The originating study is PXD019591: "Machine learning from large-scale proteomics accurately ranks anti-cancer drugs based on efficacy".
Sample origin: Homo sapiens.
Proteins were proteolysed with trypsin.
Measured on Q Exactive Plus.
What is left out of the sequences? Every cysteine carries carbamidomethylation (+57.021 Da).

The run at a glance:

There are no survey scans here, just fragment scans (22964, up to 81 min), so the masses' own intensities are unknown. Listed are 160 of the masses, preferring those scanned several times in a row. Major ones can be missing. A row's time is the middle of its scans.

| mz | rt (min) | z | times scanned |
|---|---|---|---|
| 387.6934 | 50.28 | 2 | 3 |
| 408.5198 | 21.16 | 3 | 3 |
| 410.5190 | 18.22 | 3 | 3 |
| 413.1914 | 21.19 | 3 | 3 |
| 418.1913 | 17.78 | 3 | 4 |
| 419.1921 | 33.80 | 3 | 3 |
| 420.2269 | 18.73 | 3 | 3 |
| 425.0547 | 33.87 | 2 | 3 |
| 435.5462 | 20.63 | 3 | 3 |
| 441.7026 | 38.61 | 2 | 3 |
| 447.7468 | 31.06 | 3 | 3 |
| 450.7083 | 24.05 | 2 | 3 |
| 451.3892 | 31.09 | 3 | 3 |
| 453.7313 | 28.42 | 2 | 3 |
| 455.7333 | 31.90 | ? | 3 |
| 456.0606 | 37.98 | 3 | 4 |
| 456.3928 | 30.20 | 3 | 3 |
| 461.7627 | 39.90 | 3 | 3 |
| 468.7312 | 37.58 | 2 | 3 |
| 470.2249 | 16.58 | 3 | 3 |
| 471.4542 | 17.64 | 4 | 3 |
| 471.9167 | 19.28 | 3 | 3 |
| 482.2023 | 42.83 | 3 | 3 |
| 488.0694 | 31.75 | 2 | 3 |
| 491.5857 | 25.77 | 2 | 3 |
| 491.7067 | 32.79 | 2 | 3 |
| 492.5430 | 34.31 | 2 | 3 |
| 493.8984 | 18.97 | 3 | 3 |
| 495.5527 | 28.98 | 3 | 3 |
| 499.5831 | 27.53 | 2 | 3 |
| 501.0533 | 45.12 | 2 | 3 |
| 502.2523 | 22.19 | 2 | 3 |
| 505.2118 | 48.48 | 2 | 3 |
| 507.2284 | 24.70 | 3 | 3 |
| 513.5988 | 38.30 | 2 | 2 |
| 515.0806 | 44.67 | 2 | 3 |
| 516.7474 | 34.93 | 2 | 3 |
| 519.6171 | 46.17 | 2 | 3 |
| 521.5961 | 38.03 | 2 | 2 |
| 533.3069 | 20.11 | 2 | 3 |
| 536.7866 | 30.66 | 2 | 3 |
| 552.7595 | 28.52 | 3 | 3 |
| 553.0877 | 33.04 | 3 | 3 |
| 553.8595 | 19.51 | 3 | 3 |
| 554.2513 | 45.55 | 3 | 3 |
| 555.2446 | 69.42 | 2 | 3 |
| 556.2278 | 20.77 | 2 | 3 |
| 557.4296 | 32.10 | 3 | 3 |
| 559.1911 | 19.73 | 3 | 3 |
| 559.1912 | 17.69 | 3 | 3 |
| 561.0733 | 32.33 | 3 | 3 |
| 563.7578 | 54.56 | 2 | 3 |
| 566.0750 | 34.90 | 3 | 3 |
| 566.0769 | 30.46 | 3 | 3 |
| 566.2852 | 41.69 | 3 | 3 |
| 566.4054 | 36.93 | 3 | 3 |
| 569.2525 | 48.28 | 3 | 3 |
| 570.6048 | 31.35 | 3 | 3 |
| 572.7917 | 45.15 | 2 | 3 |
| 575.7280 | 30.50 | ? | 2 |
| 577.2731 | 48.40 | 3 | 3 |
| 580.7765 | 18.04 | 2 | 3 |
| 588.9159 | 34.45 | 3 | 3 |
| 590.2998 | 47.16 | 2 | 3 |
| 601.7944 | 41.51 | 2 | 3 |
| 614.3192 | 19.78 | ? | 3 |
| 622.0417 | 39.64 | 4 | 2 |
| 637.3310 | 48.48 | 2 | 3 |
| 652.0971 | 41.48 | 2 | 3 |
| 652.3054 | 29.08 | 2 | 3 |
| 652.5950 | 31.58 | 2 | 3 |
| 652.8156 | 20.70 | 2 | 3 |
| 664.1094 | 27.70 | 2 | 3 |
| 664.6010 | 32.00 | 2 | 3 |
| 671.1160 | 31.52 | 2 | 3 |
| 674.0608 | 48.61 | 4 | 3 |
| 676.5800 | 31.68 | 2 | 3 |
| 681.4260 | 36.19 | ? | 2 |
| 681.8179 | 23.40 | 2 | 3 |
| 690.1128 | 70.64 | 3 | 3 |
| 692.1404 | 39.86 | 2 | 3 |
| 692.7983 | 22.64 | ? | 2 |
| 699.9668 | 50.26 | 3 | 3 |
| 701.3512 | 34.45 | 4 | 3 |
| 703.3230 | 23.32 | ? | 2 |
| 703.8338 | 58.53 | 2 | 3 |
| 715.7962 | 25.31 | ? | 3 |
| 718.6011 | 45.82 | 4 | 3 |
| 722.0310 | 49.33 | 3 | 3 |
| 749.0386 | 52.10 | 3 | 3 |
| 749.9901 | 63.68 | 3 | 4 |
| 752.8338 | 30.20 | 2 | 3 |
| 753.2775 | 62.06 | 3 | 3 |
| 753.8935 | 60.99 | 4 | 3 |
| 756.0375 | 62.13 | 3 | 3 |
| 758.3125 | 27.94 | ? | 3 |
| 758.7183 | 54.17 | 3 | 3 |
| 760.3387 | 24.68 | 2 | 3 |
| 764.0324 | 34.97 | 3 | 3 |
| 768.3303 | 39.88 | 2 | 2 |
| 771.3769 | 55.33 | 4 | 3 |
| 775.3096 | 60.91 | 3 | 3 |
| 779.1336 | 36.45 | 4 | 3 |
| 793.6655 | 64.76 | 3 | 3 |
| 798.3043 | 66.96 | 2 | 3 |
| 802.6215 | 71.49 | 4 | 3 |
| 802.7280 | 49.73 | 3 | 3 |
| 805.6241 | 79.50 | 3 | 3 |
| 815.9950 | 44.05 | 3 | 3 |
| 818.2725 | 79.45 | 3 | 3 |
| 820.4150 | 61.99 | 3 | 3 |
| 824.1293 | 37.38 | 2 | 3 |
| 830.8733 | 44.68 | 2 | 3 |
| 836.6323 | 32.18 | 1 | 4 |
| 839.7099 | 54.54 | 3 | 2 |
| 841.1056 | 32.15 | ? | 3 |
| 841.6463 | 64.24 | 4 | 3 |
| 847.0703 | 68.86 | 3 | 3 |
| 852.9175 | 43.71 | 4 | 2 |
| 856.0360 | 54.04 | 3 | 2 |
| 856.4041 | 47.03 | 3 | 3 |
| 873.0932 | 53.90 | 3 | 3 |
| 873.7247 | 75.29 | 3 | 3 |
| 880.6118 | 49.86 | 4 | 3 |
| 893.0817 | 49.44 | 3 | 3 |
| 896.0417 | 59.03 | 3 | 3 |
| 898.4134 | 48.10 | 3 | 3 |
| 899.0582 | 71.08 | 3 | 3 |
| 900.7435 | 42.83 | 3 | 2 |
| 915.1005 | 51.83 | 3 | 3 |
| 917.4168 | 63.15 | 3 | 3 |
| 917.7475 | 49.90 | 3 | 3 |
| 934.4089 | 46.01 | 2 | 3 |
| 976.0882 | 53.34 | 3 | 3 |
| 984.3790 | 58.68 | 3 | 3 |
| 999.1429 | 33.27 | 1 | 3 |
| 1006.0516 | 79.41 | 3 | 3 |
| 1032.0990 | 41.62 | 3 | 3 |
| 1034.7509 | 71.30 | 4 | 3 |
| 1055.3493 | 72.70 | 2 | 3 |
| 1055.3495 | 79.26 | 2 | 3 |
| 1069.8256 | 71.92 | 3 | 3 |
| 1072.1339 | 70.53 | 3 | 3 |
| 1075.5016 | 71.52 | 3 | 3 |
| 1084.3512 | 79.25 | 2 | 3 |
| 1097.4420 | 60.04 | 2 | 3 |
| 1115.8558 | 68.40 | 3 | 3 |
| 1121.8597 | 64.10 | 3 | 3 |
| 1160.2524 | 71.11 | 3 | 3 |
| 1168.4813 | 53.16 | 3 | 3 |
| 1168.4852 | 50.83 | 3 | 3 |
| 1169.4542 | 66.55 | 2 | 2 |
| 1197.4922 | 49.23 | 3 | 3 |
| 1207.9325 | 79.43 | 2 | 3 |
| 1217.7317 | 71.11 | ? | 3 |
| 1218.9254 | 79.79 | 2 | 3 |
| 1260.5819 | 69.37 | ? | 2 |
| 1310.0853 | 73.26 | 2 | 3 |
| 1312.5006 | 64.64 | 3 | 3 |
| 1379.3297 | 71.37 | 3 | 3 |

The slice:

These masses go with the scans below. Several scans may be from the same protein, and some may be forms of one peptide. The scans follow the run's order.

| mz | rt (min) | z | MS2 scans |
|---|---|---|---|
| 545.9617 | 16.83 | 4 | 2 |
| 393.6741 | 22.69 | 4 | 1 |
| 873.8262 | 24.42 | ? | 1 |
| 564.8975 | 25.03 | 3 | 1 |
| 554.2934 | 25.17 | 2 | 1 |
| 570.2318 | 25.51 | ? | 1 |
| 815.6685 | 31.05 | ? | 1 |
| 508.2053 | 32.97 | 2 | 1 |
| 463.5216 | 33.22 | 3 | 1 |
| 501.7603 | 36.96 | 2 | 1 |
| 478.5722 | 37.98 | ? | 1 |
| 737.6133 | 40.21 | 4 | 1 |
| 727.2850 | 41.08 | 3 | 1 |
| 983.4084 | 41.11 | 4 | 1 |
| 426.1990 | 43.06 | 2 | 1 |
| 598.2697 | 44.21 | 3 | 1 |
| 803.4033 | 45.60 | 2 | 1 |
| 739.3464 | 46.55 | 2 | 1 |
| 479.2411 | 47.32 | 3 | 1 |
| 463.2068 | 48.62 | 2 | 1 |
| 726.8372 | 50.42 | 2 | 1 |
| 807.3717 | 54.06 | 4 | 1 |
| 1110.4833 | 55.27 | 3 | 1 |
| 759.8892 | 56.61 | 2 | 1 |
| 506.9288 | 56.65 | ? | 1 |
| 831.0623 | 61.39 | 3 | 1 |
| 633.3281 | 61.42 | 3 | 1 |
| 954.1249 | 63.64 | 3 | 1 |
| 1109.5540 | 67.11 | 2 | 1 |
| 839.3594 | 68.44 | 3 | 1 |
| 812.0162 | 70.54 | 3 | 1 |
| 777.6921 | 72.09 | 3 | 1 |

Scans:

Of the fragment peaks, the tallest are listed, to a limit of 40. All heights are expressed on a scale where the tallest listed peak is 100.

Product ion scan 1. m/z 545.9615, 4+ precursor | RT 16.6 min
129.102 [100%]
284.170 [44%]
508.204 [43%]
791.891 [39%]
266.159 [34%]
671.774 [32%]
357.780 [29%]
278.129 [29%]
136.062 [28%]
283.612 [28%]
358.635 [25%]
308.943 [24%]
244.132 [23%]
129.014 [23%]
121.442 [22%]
Suggested sequence: KDDSHSAEDS(+79.97)EDEKEDHK
P(correct): 0.40
Lower-ranked matches: KDDSHS(+79.97)AEDSEDEKEDHK, probability 0.10; KDDS(+79.97)HSAEDSEDEKEDHK, probability 0.10
Ion assignments (top candidate): 129.10 = y1-H2O, 244.13 = b2, 266.16 = y2-H2O, 283.61 = b5-NH3²⁺, 284.17 = y2, 671.77 = y11-H3PO4²⁺

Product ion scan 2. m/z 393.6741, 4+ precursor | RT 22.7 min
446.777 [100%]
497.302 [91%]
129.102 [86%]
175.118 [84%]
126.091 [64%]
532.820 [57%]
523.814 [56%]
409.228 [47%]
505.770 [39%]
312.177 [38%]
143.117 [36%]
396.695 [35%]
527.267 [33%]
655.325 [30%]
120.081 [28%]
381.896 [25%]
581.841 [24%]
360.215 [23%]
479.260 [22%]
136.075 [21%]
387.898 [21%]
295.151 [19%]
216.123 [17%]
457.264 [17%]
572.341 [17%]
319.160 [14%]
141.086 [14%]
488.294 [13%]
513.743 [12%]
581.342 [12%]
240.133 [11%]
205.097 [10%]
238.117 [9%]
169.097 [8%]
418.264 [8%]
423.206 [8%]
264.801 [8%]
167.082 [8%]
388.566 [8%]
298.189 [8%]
Suggested sequence: SKSY(+79.97)SFHQSQHR
P(correct): 0.35
Lower-ranked matches: SKS(+79.97)YSFHQSQHR, probability 0.30; S(+79.97)KSYSFHQSQHR, probability 0.25
Ion assignments (top candidate): 120.08 = immonium F, 136.08 = immonium Y, 175.12 = y1, 264.80 = y6³⁺, 295.15 = y2-NH3, 312.18 = y2, 319.16 = y5-H2O²⁺, 396.70 = y6²⁺, 423.21 = y3-NH3, 513.74 = y8²⁺, 527.27 = y4, 655.33 = y5

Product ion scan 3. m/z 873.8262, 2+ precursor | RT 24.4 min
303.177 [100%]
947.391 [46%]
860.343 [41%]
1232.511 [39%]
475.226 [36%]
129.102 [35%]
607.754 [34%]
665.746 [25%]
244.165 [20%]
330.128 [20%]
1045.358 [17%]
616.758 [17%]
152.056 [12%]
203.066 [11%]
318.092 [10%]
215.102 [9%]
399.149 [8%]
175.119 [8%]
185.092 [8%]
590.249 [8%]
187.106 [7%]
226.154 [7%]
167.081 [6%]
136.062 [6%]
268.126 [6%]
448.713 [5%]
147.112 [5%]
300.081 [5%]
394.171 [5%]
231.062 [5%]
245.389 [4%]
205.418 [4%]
Suggested sequence: VDDSPSTSGGS(+79.97)SDGDQR
P(correct): 0.50
Lower-ranked matches: VDDSPSTSGGSS(+79.97)DGDQR, probability 0.45
Ion assignments (top candidate): 167.08 = int SP-H2O, 175.12 = y1, 185.09 = int SP, 187.11 = a2, 203.07 = int DS, 215.10 = b2, 231.06 = int DD, 300.08 = int DDS-H2O, 303.18 = y2, 318.09 = int DDS, 330.13 = b3, 399.15 = b4-H2O, 475.23 = y4, 590.25 = y5, 616.76 = y13-H3PO4²⁺, 665.75 = y13²⁺, 860.34 = y9-H3PO4, 947.39 = y10-H3PO4, 1045.36 = y10, 1232.51 = y13-H3PO4

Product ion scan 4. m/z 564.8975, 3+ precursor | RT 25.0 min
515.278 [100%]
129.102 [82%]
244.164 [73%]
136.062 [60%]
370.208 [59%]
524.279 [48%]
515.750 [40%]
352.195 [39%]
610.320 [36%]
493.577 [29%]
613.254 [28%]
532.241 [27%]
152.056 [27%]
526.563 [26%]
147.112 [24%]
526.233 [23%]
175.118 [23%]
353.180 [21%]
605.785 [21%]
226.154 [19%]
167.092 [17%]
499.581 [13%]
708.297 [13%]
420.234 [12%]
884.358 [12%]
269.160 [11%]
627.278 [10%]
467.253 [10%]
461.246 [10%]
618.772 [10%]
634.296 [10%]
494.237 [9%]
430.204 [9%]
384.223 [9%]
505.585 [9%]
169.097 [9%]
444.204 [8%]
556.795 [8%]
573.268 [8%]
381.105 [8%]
Suggested sequence: KGTT(+79.97)PPRS(+79.97)PEAS(+79.97)PK
P(correct): 0.55
Lower-ranked matches: KGT(+79.97)TPPRS(+79.97)PEAS(+79.97)PK, probability 0.35
Ion assignments (top candidate): 129.10 = y1-H2O, 147.11 = y1, 169.10 = b2-NH3, 226.15 = y2-H2O, 244.16 = y2, 269.16 = b3-H2O, 370.21 = b4-H3PO4, 384.22 = y4-H3PO4, 444.20 = b8-H3PO4²⁺, 467.25 = b5-H3PO4, 532.24 = p-H3PO4³⁺, 610.32 = y6-H3PO4, 613.25 = y10²⁺, 708.30 = y6

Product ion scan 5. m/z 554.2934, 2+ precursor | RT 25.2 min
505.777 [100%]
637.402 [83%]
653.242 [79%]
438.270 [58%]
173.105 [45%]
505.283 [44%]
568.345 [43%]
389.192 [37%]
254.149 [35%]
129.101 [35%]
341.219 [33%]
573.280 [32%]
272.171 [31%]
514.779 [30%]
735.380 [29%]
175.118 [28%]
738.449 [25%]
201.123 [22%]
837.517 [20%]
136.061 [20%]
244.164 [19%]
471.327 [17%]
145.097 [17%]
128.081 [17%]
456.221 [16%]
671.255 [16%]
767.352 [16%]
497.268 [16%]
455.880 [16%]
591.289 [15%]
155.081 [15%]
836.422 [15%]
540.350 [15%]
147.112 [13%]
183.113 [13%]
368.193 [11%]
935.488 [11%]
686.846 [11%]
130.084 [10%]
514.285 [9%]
Suggested sequence: unassigned

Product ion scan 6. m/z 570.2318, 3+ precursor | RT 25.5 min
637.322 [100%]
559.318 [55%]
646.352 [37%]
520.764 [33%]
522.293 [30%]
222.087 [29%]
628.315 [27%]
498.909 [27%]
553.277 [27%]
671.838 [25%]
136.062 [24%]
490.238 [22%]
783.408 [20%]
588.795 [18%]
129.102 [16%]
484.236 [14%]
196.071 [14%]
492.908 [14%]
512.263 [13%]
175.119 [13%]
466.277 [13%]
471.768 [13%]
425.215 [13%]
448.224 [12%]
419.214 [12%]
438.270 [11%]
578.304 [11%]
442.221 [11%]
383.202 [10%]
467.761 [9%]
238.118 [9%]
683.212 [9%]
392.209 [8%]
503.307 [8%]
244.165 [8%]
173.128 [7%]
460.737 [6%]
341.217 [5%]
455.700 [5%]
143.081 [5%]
Suggested sequence: S(+79.97)TS(+79.97)PAGQHHSPISSR
P(correct): 0.70
Lower-ranked matches: ST(+79.97)S(+79.97)PAGQHHSPISSR, probability 0.25
Ion assignments (top candidate): 175.12 = y1, 383.20 = y7-H2O²⁺, 392.21 = y7²⁺, 425.22 = y12³⁺, 460.74 = y8²⁺, 553.28 = y10²⁺, 559.32 = y5, 588.80 = y11²⁺, 628.32 = y12-H2O²⁺, 637.32 = y12²⁺, 646.35 = y6, 671.84 = y13-H3PO4²⁺, 783.41 = y7

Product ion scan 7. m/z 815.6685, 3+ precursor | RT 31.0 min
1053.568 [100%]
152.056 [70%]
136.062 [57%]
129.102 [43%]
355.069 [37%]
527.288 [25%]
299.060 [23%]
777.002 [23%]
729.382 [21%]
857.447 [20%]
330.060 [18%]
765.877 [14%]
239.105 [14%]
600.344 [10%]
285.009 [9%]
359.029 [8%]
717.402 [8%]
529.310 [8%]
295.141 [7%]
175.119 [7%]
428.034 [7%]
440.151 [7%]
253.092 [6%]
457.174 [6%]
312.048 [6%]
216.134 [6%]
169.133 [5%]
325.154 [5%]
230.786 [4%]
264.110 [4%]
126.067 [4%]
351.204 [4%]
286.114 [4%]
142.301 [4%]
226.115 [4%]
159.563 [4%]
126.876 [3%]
Suggested sequence: HT(+79.97)SCSSAGNDS(+79.97)KPVQEAPSVAR
P(correct): 0.10
Lower-ranked matches: HT(+79.97)SCSS(+79.97)AGNDSKPVQEAPSVAR, probability 0.10; HT(+79.97)SCS(+79.97)SAGNDSKPVQEAPSVAR, probability 0.10; HTSCS(+79.97)SAGNDS(+79.97)KPVQEAPSVAR, probability 0.10
Ion assignments (top candidate): 175.12 = y1, 527.29 = y10²⁺, 529.31 = y5, 600.34 = y6, 729.38 = y7, 857.45 = y8, 1053.57 = y10

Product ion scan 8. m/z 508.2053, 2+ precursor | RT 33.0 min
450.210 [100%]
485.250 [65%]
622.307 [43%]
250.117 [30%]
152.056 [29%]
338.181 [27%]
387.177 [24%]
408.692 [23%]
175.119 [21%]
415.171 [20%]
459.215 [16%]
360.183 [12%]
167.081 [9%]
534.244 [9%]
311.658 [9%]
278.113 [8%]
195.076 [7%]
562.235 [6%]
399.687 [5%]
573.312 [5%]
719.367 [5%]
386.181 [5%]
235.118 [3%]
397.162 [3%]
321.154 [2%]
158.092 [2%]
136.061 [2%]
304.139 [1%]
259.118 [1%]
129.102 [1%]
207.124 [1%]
Suggested sequence: ES(+79.97)PHFYR
P(correct): 0.99
Ion assignments: 158.09 = y1-NH3, 175.12 = y1, 207.12 = int PH-CO, 235.12 = int PH, 311.66 = y4²⁺, 321.15 = y2-NH3, 338.18 = y2, 360.18 = y5²⁺, 459.22 = p-H3PO4²⁺, 485.25 = y3, 622.31 = y4, 719.37 = y5

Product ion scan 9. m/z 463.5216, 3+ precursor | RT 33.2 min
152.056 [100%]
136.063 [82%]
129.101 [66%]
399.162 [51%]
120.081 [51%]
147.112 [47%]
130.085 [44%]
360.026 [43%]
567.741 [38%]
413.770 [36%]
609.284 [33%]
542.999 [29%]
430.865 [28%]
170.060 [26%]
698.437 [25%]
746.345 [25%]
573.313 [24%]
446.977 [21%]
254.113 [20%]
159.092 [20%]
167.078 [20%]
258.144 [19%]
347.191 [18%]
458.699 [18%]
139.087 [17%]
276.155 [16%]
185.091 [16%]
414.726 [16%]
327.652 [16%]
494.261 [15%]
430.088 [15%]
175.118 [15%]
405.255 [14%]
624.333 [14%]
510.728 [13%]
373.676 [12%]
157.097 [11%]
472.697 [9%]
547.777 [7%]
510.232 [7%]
Suggested sequence: S(+79.97)PSQYHDFAEK
P(correct): 0.70
Lower-ranked matches: SPS(+79.97)QYHDFAEK, probability 0.25
Ion assignments (top candidate): 120.08 = immonium F, 129.10 = y1-H2O, 130.09 = y1-NH3, 147.11 = y1, 254.11 = b3-H3PO4, 258.14 = y2-H2O, 276.16 = y2, 347.19 = y3, 373.68 = y6²⁺, 399.16 = b7-H3PO4²⁺, 430.87 = p-H3PO4³⁺, 472.70 = b8-H3PO4²⁺, 494.26 = y4, 510.23 = y8-H2O²⁺, 510.73 = y8-NH3²⁺, 609.28 = y5, 746.35 = y6

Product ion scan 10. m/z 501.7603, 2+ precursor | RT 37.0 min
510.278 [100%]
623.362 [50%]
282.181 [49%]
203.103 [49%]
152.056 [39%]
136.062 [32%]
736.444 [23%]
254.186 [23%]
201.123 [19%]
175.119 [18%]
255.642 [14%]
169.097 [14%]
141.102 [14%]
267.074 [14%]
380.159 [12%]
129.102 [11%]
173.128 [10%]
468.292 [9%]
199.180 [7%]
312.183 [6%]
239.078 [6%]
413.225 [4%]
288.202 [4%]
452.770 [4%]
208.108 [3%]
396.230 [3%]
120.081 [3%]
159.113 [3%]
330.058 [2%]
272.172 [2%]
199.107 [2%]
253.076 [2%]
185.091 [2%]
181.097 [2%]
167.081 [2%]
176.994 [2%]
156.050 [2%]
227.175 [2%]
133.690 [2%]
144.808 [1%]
Suggested sequence: S(+79.97)VLLPTHR
P(correct): 0.99
Ion assignments: 169.10 = b2-H3PO4, 175.12 = y1, 181.10 = int PT-H2O, 199.11 = int PT, 199.18 = int LL-CO, 227.18 = int LL, 239.08 = a2, 255.64 = y4²⁺, 267.07 = b2, 282.18 = b3-H3PO4, 380.16 = b3, 413.23 = y3, 452.77 = p-H3PO4²⁺, 510.28 = y4, 623.36 = y5, 736.44 = y6

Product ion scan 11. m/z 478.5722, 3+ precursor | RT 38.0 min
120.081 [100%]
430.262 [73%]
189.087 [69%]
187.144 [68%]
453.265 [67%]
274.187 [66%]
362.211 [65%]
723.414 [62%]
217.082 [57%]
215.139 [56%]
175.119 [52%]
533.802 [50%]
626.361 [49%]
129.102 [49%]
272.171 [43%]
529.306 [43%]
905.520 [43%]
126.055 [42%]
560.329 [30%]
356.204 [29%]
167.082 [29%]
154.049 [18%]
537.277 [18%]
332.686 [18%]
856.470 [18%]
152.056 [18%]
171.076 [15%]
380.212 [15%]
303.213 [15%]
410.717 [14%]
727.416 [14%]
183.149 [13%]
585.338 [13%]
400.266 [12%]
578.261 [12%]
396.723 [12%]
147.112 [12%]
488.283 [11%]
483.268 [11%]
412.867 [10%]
Suggested sequence: SETILS(+79.97)PPPEKR
P(correct): 0.99
Ion assignments: 175.12 = y1, 189.09 = a2, 217.08 = b2, 303.21 = y2, 362.21 = y6²⁺, 396.72 = y7-H3PO4²⁺, 453.27 = y8-H3PO4²⁺, 529.31 = y4, 560.33 = y10-H3PO4²⁺, 626.36 = y5, 723.41 = y6, 905.52 = y8-H3PO4

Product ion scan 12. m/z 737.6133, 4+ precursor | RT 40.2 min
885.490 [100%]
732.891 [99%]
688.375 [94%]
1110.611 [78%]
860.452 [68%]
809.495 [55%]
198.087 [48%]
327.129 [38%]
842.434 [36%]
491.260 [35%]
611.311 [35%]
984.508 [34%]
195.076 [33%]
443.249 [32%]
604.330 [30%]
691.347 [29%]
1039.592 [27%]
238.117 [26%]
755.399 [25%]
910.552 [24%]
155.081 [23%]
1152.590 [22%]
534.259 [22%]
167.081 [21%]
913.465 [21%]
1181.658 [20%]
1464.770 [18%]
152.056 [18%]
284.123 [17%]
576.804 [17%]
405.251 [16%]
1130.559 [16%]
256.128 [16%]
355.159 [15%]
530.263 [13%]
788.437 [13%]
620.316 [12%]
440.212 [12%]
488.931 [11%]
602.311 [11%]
Suggested sequence: S(+79.97)AGELPAAHTAAAPGTPGEAAETPARPGLAK
P(correct): 0.90
Ion assignments: 155.08 = int PG, 198.09 = b3-H3PO4, 238.12 = int PGT-H2O, 256.13 = int PGT, 284.12 = int PGE, 327.13 = b4-H3PO4, 355.16 = int PGEA, 405.25 = y8²⁺, 440.21 = b5-H3PO4, 488.93 = y15³⁺, 530.26 = b12-H3PO4²⁺, 732.89 = y15²⁺, 809.50 = y8, 860.45 = y18²⁺, 910.55 = y9, 1039.59 = y10, 1110.61 = y11, 1130.56 = b13-H3PO4, 1181.66 = y12, 1464.77 = y15

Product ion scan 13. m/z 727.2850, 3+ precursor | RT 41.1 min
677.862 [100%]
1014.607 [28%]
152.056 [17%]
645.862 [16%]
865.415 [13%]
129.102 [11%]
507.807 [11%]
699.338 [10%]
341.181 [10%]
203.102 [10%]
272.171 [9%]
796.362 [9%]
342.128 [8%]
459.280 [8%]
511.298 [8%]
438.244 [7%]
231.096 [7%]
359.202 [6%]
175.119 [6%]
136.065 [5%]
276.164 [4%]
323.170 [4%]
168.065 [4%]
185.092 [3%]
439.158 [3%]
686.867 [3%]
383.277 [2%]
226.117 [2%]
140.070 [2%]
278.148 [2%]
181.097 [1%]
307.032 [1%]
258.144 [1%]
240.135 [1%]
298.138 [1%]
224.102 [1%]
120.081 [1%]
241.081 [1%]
Suggested sequence: TEMDKS(+79.97)PFNSPS(+79.97)PQDSPR
P(correct): 0.50
Lower-ranked matches: TEMDKSPFNS(+79.97)PS(+79.97)PQDSPR, probability 0.35; TEMDKS(+79.97)PFNS(+79.97)PSPQDSPR, probability 0.05
Ion assignments (top candidate): 120.08 = immonium F, 175.12 = y1, 203.10 = a2, 231.10 = b2, 272.17 = y2, 359.20 = y3, 699.34 = y6, 865.42 = y8-H3PO4

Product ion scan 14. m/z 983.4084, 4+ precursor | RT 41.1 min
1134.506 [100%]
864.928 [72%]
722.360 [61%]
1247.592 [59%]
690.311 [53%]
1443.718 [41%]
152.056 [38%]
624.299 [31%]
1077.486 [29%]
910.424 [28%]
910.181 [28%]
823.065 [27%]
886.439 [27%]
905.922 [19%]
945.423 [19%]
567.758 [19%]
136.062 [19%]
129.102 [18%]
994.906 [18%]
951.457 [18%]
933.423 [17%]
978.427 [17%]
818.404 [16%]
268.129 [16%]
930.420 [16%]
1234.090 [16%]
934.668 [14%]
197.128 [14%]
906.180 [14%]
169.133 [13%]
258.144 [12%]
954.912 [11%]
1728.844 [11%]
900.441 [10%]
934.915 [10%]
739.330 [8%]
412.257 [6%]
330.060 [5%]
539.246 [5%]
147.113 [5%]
Suggested sequence: KTS(+79.97)IKS(+79.97)HMS(+79.97)GS(+79.97)PGPGGSNTAPSTPVIGGSDKPGMEEK
P(correct): 0.40
Lower-ranked matches: KT(+79.97)SIKS(+79.97)HMS(+79.97)GS(+79.97)PGPGGSNTAPSTPVIGGSDKPGMEEK, probability 0.25
Ion assignments (top candidate): 129.10 = y1-H2O, 147.11 = y1, 169.13 = int PV-CO, 197.13 = int PV, 258.14 = y2-H2O, 412.26 = b4-H3PO4, 539.25 = y10²⁺, 567.76 = y11²⁺, 624.30 = y12²⁺, 690.31 = y6, 722.36 = y14²⁺, 818.40 = y7, 823.07 = y26³⁺, 864.93 = y17²⁺, 900.44 = y18²⁺, 933.42 = y8, 1077.49 = y10, 1134.51 = y11, 1234.09 = y26²⁺, 1247.59 = y12, 1443.72 = y14, 1728.84 = y17

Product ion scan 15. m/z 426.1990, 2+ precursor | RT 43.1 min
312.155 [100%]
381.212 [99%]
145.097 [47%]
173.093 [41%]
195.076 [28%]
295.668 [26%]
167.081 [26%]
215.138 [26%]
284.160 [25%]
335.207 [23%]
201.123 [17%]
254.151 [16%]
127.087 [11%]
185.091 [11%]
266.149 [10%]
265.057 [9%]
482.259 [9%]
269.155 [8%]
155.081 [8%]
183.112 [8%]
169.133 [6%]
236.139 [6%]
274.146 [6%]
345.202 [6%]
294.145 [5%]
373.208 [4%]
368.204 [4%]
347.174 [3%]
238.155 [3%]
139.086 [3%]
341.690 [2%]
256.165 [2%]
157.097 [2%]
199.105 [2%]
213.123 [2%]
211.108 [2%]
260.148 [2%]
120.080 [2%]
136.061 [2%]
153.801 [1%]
Suggested sequence: ATVTPS(+79.97)PV
P(correct): 0.98
Ion assignments: 145.10 = a2, 155.08 = b2-H2O, 173.09 = b2, 183.11 = int TV-H2O, 201.12 = int TV, 215.14 = y2, 254.15 = b3-H2O, 265.06 = int PS(+79.97), 284.16 = y3-H3PO4, 373.21 = b4, 381.21 = y4-H3PO4, 482.26 = y5-H3PO4

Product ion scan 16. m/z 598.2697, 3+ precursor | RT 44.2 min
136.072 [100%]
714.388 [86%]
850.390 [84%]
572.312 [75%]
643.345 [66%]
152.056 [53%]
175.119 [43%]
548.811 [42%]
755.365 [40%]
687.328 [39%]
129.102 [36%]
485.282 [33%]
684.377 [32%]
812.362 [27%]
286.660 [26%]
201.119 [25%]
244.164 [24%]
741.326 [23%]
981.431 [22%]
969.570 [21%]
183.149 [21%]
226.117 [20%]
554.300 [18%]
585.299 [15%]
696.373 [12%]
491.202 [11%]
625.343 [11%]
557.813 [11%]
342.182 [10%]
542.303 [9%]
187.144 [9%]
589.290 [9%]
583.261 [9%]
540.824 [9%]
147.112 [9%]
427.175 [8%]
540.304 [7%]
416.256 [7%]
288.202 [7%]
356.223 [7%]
Suggested sequence: NKLESDYMAASS(+79.97)QLR
P(correct): 0.95
Ion assignments: 175.12 = y1, 226.12 = b2-NH3, 288.20 = y2, 356.22 = b3, 416.26 = y3, 485.28 = y4-H3PO4, 583.26 = y4, 643.35 = y6-H3PO4, 687.33 = b6, 714.39 = y7-H3PO4, 741.33 = y6, 812.36 = y7, 850.39 = b7, 981.43 = b8

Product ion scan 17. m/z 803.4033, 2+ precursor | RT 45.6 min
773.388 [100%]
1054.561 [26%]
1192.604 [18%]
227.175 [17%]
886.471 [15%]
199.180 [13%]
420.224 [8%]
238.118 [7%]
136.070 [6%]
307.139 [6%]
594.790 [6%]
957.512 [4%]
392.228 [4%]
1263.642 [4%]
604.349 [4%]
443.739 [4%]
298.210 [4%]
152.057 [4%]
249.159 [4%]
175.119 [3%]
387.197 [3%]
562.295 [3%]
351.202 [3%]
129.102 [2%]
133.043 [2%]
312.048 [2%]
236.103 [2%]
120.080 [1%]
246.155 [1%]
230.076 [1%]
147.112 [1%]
Suggested sequence: LLASS(+79.97)PALPSSGAQAR
P(correct): 0.95
Ion assignments: 175.12 = y1, 199.18 = a2, 227.18 = b2, 246.16 = y2, 298.21 = b3, 387.20 = y8²⁺, 443.74 = y9²⁺, 562.30 = y12-H3PO4²⁺, 773.39 = y8, 886.47 = y9, 957.51 = y10, 1054.56 = y11

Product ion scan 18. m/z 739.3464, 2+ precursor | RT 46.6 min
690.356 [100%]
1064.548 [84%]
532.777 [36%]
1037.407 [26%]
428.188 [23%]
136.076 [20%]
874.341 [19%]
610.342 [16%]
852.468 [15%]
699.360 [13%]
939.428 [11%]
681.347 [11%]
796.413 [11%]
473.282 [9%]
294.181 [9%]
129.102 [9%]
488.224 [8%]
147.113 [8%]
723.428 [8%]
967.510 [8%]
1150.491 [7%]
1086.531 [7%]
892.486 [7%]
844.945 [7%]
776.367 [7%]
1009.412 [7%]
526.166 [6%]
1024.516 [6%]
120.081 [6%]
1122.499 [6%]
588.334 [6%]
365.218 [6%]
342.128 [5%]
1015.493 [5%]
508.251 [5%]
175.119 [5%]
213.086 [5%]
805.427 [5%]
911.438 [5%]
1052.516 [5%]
Suggested sequence: GY(+79.97)IPDELHQVAR
P(correct): 0.99
Ion assignments: 136.08 = immonium Y, 175.12 = y1, 213.09 = int PD, 342.13 = int PDE, 473.28 = y4, 508.25 = int ELHQ, 532.78 = y9²⁺, 610.34 = y5, 690.36 = p-H3PO4²⁺, 723.43 = y6, 852.47 = y7, 1064.55 = y9

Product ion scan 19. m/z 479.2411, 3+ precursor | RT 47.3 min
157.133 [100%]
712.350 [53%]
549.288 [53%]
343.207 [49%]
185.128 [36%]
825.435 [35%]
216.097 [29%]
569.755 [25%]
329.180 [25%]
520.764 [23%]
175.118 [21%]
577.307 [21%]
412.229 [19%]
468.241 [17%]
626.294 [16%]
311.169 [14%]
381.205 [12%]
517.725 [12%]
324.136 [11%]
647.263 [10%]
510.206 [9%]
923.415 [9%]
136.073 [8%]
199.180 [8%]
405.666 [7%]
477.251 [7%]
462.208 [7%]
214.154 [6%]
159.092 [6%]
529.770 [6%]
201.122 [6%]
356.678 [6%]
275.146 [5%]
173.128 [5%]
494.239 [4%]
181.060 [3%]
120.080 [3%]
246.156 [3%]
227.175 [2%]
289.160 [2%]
Suggested sequence: ALLSQLYHS(+79.97)PAR
P(correct): 0.99
Ion assignments: 136.07 = immonium Y, 157.13 = a2, 173.13 = int LS-CO, 175.12 = y1, 185.13 = b2, 199.18 = int LL-CO, 201.12 = int LS, 216.10 = int SQ, 227.18 = int LL, 246.16 = y2, 275.15 = y5-H3PO4²⁺, 311.17 = int LSQ-H2O, 324.14 = y5²⁺, 329.18 = int LSQ, 343.21 = y3, 356.68 = y6-H3PO4²⁺, 405.67 = y6²⁺, 412.23 = y4-H3PO4, 462.21 = y7²⁺, 477.25 = y8-H3PO4²⁺, 510.21 = y4, 517.73 = y8-NH3²⁺, 520.76 = y9-H3PO4²⁺, 549.29 = y5-H3PO4, 569.76 = y9²⁺, 577.31 = y10-H3PO4²⁺, 626.29 = y10²⁺, 647.26 = y5, 712.35 = y6-H3PO4, 825.44 = y7-H3PO4, 923.42 = y7

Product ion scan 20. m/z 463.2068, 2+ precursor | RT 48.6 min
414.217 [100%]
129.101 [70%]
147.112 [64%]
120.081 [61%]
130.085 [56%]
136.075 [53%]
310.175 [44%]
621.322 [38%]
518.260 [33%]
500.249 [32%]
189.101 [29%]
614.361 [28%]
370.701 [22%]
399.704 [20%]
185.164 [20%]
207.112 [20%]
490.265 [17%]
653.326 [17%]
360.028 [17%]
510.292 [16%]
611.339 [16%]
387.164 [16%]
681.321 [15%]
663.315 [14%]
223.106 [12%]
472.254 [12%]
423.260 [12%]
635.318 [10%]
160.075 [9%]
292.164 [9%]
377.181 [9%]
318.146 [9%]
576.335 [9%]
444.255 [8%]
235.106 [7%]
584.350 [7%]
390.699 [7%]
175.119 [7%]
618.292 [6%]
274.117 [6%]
Suggested sequence: S(+79.97)FTSLYK
P(correct): 0.95
Ion assignments: 120.08 = immonium F, 129.10 = y1-H2O, 130.09 = y1-NH3, 136.08 = immonium Y, 147.11 = y1, 292.16 = y2-H2O, 310.18 = y2, 318.15 = b3-H3PO4, 370.70 = y6-H2O²⁺, 414.22 = p-H3PO4²⁺, 423.26 = y3, 510.29 = y4, 518.26 = b5-H3PO4, 611.34 = y5, 681.32 = b6-H3PO4

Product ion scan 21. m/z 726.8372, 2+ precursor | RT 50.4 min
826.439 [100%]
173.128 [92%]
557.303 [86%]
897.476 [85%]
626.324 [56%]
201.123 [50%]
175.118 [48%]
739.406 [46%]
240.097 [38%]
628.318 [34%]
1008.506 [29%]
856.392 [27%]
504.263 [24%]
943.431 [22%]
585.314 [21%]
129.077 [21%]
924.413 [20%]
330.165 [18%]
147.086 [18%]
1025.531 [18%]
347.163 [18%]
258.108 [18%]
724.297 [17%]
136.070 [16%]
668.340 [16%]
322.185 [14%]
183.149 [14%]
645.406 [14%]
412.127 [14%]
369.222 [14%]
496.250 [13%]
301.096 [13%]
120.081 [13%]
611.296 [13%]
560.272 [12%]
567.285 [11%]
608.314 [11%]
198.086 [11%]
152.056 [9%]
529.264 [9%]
Suggested sequence: SLEQASLS(+79.97)PLGDR
P(correct): 0.99
Ion assignments: 173.13 = a2, 175.12 = y1, 201.12 = b2, 240.10 = int EQ-H2O, 258.11 = int EQ, 330.17 = b3, 347.16 = y3, 529.26 = b5, 557.30 = y5, 626.32 = y6-H3PO4, 724.30 = y6, 739.41 = y7-H3PO4, 826.44 = y8-H3PO4, 897.48 = y9-H3PO4, 924.41 = y8, 1025.53 = y10-H3PO4

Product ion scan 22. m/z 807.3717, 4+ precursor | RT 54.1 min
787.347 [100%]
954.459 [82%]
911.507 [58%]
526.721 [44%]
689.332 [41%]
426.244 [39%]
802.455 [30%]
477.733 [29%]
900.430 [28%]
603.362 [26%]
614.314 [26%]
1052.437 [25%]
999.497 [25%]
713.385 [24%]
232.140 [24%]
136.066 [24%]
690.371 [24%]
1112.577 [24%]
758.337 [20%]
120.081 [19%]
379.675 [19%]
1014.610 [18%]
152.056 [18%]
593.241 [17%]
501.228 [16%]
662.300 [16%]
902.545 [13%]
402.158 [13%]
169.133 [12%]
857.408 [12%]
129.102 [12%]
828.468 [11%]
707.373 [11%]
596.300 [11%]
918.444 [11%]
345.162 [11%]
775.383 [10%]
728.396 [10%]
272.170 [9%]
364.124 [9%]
Suggested sequence: FSVIRPQT(+79.97)PPPQTPSSCLTPVS(+79.97)PGTSDGR
P(correct): 0.35
Lower-ranked matches: FSVIRPQTPPPQTPSS(+79.97)CLTPVS(+79.97)PGTSDGR, probability 0.25; FSVIRPQTPPPQTPSSCLT(+79.97)PVS(+79.97)PGTSDGR, probability 0.20; FSVIRPQTPPPQT(+79.97)PSSCLTPVS(+79.97)PGTSDGR, probability 0.05
Ion assignments (top candidate): 120.08 = immonium F, 232.14 = y2, 345.16 = y7²⁺, 364.12 = int PVS(+79.97), 379.68 = y8-H3PO4²⁺, 477.73 = y10-H3PO4²⁺, 526.72 = y10²⁺, 603.36 = b5, 758.34 = y8-H3PO4, 828.47 = b7, 911.51 = b8-H3PO4, 954.46 = y10-H3PO4, 1052.44 = y10

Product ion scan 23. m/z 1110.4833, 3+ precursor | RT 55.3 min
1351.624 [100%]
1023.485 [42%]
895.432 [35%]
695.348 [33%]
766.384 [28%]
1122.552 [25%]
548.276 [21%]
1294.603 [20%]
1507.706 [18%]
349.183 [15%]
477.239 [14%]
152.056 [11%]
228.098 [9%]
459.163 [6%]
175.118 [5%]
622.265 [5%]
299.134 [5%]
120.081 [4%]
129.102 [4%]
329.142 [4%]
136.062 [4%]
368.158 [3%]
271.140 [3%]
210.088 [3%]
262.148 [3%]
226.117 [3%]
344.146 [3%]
Suggested sequence: SASACSTPTHT(+79.97)PQDSLTGVGGDVQEAFAQSSR
P(correct): 0.25
Lower-ranked matches: SASACST(+79.97)PTHTPQDSLTGVGGDVQEAFAQSSR, probability 0.20; SAS(+79.97)ACSTPTHTPQDSLTGVGGDVQEAFAQSSR, probability 0.20; SASACSTPTHTPQDS(+79.97)LTGVGGDVQEAFAQSSR, probability 0.10
Ion assignments (top candidate): 120.08 = immonium F, 175.12 = y1, 226.12 = int PQ, 228.10 = b3-H2O, 262.15 = y2, 271.14 = int GVGG, 299.13 = b4-H2O, 329.14 = int QEA, 349.18 = y3, 459.16 = b5-H2O, 477.24 = y4, 548.28 = y5, 695.35 = y6, 766.38 = y7, 895.43 = y8, 1023.49 = y9, 1122.55 = y10, 1294.60 = y12, 1351.62 = y13, 1507.71 = y15

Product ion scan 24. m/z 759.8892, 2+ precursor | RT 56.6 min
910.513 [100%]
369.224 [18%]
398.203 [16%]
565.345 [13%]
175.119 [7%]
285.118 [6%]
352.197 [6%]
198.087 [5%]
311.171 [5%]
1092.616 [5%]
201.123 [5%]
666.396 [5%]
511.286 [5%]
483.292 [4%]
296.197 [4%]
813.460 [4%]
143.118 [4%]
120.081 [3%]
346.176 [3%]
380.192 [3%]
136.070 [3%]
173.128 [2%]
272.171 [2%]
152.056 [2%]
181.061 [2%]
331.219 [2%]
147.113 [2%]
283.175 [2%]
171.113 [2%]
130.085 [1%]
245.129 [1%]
Suggested sequence: LSQS(+79.97)IPFTPVPPR
P(correct): 0.98
Ion assignments: 120.08 = immonium F, 173.13 = a2, 175.12 = y1, 201.12 = b2, 245.13 = int PF, 272.17 = y2, 311.17 = b3-H2O, 346.18 = int PFT, 352.20 = y3-NH3, 369.22 = y3, 398.20 = b4-H3PO4, 511.29 = b5-H3PO4, 565.35 = y5, 666.40 = y6, 813.46 = y7, 910.51 = y8, 1092.62 = y10-H3PO4

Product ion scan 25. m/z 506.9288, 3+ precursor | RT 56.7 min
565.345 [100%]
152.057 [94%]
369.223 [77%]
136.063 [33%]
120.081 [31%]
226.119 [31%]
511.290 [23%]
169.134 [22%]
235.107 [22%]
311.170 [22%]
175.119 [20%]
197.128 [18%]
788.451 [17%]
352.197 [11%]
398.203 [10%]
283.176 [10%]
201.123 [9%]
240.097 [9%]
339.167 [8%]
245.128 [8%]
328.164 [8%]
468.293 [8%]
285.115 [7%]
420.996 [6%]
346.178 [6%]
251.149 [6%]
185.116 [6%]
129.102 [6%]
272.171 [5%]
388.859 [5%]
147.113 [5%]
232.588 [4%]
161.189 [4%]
Same neutral mass as scan 24, in a different charge state and at about the same time. Shared peaks include that scan's b2, y1, y2, y3 and y5.
Suggested sequence: LSQS(+79.97)IPFTPVPPR
P(correct): 0.55
Lower-ranked matches: LSQSIPFT(+79.97)PVPPR, probability 0.35; LS(+79.97)QSIPFTPVPPR, probability 0.05
Ion assignments (top candidate): 120.08 = immonium F, 169.13 = int PV-CO, 175.12 = y1, 185.12 = y3²⁺, 197.13 = int PV, 201.12 = b2, 245.13 = int PF, 272.17 = y2, 283.18 = y5²⁺, 311.17 = b3-H2O, 328.16 = int PFT-H2O, 346.18 = int PFT, 352.20 = y3-NH3, 369.22 = y3, 398.20 = b4-H3PO4, 468.29 = y4, 511.29 = b5-H3PO4, 565.35 = y5

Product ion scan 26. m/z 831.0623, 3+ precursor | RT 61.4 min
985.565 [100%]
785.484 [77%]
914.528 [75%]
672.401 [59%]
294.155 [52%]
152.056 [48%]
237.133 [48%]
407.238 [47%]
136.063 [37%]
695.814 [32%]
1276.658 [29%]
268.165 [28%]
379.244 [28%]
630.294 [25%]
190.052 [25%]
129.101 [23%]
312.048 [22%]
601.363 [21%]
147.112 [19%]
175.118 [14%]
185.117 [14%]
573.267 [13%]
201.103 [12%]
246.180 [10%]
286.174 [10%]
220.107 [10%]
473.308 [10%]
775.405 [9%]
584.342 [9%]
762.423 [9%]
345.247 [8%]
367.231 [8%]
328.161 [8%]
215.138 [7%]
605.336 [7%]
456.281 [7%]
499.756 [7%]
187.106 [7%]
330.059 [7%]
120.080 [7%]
Suggested sequence: VHGLPTTS(+79.97)PSGM(+15.99)NMAELAQQVVK
P(correct): 0.60
Lower-ranked matches: VHGLPTT(+79.97)SPSGMNM(+15.99)AELAQQVVK, probability 0.15; VHGLPTT(+79.97)SPSGM(+15.99)NMAELAQQVVK, probability 0.10; VHGLPTTSPS(+79.97)GM(+15.99)NMAELAQQVVK, probability 0.10
Ion assignments (top candidate): 129.10 = y1-H2O, 147.11 = y1, 237.13 = b2, 246.18 = y2, 268.17 = int GLP, 294.16 = b3, 328.16 = int AQQ, 345.25 = y3, 379.24 = a4, 407.24 = b4, 456.28 = y4-NH3, 473.31 = y4, 584.34 = y5-NH3, 601.36 = y5, 605.34 = b6, 672.40 = y6, 775.41 = b8-H3PO4, 785.48 = y7, 914.53 = y8, 985.57 = y9

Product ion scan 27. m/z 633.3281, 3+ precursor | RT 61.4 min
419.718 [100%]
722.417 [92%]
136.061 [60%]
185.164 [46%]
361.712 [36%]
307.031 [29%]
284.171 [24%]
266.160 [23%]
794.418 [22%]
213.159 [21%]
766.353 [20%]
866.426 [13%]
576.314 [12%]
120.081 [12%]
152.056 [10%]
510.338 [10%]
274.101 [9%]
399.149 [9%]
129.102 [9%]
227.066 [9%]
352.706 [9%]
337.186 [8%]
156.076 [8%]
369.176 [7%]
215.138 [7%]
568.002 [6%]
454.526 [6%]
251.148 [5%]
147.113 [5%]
Suggested sequence: VLPN(+0.98)GEVS(+79.97)LSVPDLIHK
P(correct): 0.80
Ion assignments: 129.10 = y1-H2O, 147.11 = y1, 185.16 = a2, 213.16 = b2, 251.15 = int IH, 266.16 = y2-H2O, 284.17 = y2, 352.71 = y6-H2O²⁺, 361.71 = y6²⁺, 399.15 = int PN(+0.98)GE, 510.34 = y4, 576.31 = int PDLIH, 722.42 = y6, 794.42 = y15-H3PO4²⁺

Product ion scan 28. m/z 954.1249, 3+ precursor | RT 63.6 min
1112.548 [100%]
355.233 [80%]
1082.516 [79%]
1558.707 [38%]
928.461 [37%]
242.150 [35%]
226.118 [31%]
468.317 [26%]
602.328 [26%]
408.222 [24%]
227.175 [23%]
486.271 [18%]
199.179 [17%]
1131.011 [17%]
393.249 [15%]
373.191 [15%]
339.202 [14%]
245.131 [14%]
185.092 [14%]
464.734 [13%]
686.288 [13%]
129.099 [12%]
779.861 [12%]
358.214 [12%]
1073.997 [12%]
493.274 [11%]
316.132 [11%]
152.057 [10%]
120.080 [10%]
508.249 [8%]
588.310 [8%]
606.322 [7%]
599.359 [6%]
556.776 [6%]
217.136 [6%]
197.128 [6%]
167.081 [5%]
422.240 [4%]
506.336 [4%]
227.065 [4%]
Suggested sequence: ILQLMPQLS(+79.97)PTPSMMPSPNSHAAGFK
P(correct): 0.75
Lower-ranked matches: ILQLMPQLSPT(+79.97)PSMMPSPNSHAAGFK, probability 0.15
Ion assignments (top candidate): 120.08 = immonium F, 167.08 = int PS-H2O, 185.09 = int PS, 199.18 = a2, 217.14 = int LM-CO, 226.12 = int PQ, 227.18 = b2, 242.15 = int LQ, 245.13 = int LM, 316.13 = int PSM, 339.20 = int PQL, 355.23 = b3, 373.19 = int QLM, 422.24 = y4, 464.73 = y9²⁺, 468.32 = b4, 486.27 = int LQLM, 493.27 = y5, 508.25 = y10²⁺, 556.78 = y11²⁺, 599.36 = b5, 779.86 = y15²⁺, 928.46 = y9, 1082.52 = y21-H3PO4²⁺, 1112.55 = y11, 1558.71 = y15

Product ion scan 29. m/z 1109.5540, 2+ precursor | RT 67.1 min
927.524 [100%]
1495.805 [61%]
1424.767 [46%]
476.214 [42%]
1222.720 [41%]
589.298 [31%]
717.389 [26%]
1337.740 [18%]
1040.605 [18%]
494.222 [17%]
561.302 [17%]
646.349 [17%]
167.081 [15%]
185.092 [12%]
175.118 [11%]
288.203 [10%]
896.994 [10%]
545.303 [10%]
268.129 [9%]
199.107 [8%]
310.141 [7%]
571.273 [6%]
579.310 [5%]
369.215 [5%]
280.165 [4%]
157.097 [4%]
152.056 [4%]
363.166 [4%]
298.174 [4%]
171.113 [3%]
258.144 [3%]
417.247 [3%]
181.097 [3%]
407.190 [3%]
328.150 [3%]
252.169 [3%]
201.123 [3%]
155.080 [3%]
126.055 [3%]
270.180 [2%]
Suggested sequence: EPTPSIASDIS(+79.97)LPIATQELR
P(correct): 0.99
Ion assignments: 157.10 = int PS-CO, 167.08 = int PS-H2O, 175.12 = y1, 185.09 = int PS, 199.11 = a2, 201.12 = int SI, 280.17 = int PSI-H2O, 288.20 = y2, 298.17 = int PSI, 310.14 = b3-H2O, 328.15 = b3, 369.22 = int PSIA, 407.19 = b4-H2O, 417.25 = y3, 494.22 = b5-H2O, 545.30 = y4, 571.27 = int PSIASD, 646.35 = y5, 717.39 = y6, 896.99 = y17-H3PO4²⁺, 927.52 = y8, 1040.61 = y9, 1222.72 = y11-H3PO4, 1337.74 = y12-H3PO4, 1424.77 = y13-H3PO4, 1495.81 = y14-H3PO4

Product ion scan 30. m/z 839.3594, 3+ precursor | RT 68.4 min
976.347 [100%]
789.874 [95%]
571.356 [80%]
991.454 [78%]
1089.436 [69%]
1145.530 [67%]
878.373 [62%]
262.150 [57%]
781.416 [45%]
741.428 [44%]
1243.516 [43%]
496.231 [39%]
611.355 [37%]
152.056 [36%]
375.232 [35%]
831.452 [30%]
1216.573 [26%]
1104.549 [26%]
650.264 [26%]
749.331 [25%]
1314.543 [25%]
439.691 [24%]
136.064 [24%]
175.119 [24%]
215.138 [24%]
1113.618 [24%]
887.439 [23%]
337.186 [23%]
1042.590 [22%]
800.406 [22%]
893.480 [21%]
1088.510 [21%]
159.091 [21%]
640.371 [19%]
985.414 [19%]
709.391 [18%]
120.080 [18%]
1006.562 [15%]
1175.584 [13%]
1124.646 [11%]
Suggested sequence: SRS(+79.97)GS(+79.97)IVELIAGGGSSCS(+79.97)PVLSR
P(correct): 0.45
Lower-ranked matches: S(+79.97)RSGS(+79.97)IVELIAGGGSSCS(+79.97)PVLSR, probability 0.30; S(+79.97)RS(+79.97)GSIVELIAGGGSSCS(+79.97)PVLSR, probability 0.20
Ion assignments (top candidate): 175.12 = y1, 262.15 = y2, 375.23 = y3, 439.69 = b8-H3PO4²⁺, 496.23 = b9-H3PO4²⁺, 571.36 = y5, 640.37 = y6-H3PO4, 650.26 = b6-H3PO4, 749.33 = b7-H3PO4, 800.41 = y7-H3PO4, 878.37 = b8-H3PO4, 887.44 = y8-H3PO4, 976.35 = b8, 985.41 = y8, 991.45 = b9-H3PO4, 1088.51 = y11-H3PO4, 1089.44 = b9, 1104.55 = b10-H3PO4, 1145.53 = y12-H3PO4, 1175.58 = b11-H3PO4, 1216.57 = y13-H3PO4, 1243.52 = y12, 1314.54 = y13

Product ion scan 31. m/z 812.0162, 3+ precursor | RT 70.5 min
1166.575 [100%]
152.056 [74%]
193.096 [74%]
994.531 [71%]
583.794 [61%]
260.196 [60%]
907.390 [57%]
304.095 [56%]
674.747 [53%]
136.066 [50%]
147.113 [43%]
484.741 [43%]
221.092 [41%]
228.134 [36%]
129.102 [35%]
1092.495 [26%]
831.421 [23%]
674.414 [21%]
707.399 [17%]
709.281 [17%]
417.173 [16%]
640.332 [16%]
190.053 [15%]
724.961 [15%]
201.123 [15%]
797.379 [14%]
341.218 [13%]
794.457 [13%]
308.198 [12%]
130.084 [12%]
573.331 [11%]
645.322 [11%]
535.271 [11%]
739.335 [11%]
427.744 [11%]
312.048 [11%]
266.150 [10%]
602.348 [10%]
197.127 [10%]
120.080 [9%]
Suggested sequence: GYLT(+79.97)DLNS(+79.97)MIPTHGGDINDIK
P(correct): 0.98
Ion assignments: 129.10 = y1-H2O, 130.08 = y1-NH3, 147.11 = y1, 193.10 = a2, 221.09 = b2, 228.13 = int LN, 260.20 = y2, 484.74 = y9²⁺, 535.27 = y10²⁺, 583.79 = y11²⁺, 602.35 = y5, 640.33 = y12²⁺, 645.32 = b6-H3PO4, 797.38 = y15-H3PO4²⁺, 831.42 = y8, 1166.58 = y11

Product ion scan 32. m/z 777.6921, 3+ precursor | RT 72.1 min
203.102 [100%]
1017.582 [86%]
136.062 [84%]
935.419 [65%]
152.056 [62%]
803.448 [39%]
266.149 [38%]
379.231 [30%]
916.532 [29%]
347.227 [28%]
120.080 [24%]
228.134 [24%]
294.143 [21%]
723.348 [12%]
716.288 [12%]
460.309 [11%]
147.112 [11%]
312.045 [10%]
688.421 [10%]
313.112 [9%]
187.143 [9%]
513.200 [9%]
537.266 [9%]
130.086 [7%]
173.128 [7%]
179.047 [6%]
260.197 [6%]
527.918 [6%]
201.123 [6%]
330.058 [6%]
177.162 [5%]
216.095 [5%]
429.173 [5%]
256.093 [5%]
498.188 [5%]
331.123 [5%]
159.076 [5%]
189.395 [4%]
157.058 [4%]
Suggested sequence: SASS(+79.97)NSAEAGGDTVTLDDILSLK
P(correct): 0.30
Lower-ranked matches: SAS(+79.97)SNSAEAGGDTVTLDDILSLK, probability 0.30; SASSNS(+79.97)AEAGGDTVTLDDILSLK, probability 0.20; S(+79.97)ASSNSAEAGGDTVTLDDILSLK, probability 0.10
Ion assignments (top candidate): 130.09 = y1-NH3, 147.11 = y1, 159.08 = b2, 260.20 = y2, 331.12 = int GGDT, 347.23 = y3, 429.17 = b5-H3PO4, 460.31 = y4, 688.42 = y6, 716.29 = b8-H3PO4, 803.45 = y7, 916.53 = y8, 1017.58 = y9

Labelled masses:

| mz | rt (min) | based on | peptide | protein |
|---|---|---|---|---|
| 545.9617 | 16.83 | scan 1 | KDDSHSAEDS(+79.97)EDEKEDHK (only a guess) | NUCKS1, if the peptide is right |
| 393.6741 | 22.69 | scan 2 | SKSY(+79.97)SFHQSQHR (site uncertain) | PPHLN1 |
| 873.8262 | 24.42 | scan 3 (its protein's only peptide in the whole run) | VDDSPSTSGGS(+79.97)SDGDQR (site uncertain) | UBE2E2 (rests on one peptide) |
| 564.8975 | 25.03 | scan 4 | KGTT(+79.97)PPRS(+79.97)PEAS(+79.97)PK (site uncertain) | JPH1 |
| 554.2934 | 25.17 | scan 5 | unknown | - |
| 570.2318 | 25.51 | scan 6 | S(+79.97)TS(+79.97)PAGQHHSPISSR (site uncertain) | ZC3H13 |
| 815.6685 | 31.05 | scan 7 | HT(+79.97)SCSSAGNDS(+79.97)KPVQEAPSVAR (only a guess) | STIM2, if the peptide is right |
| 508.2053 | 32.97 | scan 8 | ES(+79.97)PHFYR | JPH1 |
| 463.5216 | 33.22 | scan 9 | S(+79.97)PSQYHDFAEK (site uncertain) | TCF20 |
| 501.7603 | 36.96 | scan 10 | S(+79.97)VLLPTHR | ALKBH5 |
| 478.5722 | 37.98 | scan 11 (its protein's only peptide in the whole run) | SETILS(+79.97)PPPEKR | MACROH2A2 (rests on one peptide) |
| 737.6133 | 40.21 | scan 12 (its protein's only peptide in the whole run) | S(+79.97)AGELPAAHTAAAPGTPGEAAETPARPGLAK | SH2B3 (rests on one peptide) |
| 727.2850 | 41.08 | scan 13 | TEMDKS(+79.97)PFNSPS(+79.97)PQDSPR (site uncertain) | NFIC |
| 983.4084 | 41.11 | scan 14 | KTS(+79.97)IKS(+79.97)HMS(+79.97)GS(+79.97)PGPGGSNTAPSTPVIGGSDKPGMEEK (only a guess) | ESYT2, if the peptide is right |
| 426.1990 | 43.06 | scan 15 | ATVTPS(+79.97)PV | NUCKS1 |
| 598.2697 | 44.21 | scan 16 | NKLESDYMAASS(+79.97)QLR | SMC5 |
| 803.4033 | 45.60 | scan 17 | LLASS(+79.97)PALPSSGAQAR | GTSE1 |
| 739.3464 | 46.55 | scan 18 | GY(+79.97)IPDELHQVAR | MAP3K2 |
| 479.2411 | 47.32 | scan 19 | ALLSQLYHS(+79.97)PAR | ELAVL1 |
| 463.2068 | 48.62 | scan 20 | S(+79.97)FTSLYK | CEP170 |
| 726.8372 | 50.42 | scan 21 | SLEQASLS(+79.97)PLGDR | IPCEF1 (or a close relative) |
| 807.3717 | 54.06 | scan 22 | FSVIRPQT(+79.97)PPPQTPSSCLTPVS(+79.97)PGTSDGR (site uncertain) | SLX4 |
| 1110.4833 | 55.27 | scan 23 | SASACSTPTHT(+79.97)PQDSLTGVGGDVQEAFAQSSR (only a guess) | DTNA, if the peptide is right |
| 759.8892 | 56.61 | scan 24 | LSQS(+79.97)IPFTPVPPR | TRPM7 |
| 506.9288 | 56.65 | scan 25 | LSQS(+79.97)IPFTPVPPR (site uncertain) | TRPM7 |
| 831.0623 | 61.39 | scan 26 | VHGLPTTS(+79.97)PSGM(+15.99)NMAELAQQVVK (site uncertain) | TFEB |
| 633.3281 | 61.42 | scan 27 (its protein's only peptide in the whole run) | VLPN(+0.98)GEVS(+79.97)LSVPDLIHK (uncertain) | C1orf226, if the peptide is right (rests on one peptide) |
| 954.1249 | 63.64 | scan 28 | ILQLMPQLS(+79.97)PTPSMMPSPNSHAAGFK (site uncertain) | TCF20 |
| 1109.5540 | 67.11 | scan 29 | EPTPSIASDIS(+79.97)LPIATQELR | ESYT2 |
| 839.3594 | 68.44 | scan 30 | SRS(+79.97)GS(+79.97)IVELIAGGGSSCS(+79.97)PVLSR (site uncertain) | HTT |
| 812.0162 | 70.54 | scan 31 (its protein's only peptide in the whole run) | GYLT(+79.97)DLNS(+79.97)MIPTHGGDINDIK | PRPF6 (rests on one peptide) |
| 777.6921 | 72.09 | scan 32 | SASS(+79.97)NSAEAGGDTVTLDDILSLK (site uncertain) | TCF20 |

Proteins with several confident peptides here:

- Scans 4 and 8: 2 peptides of Junctophilin-1 (JPH1, Q9HDC5). These scans cover residues 451-471 of its 661 residues.
- Scans 9, 28 and 32: 3 peptides of Transcription factor 20 (TCF20, Q9UGU0). These scans cover residues 411-436, 1005-1015 and 1367-1389 of its 1960 residues.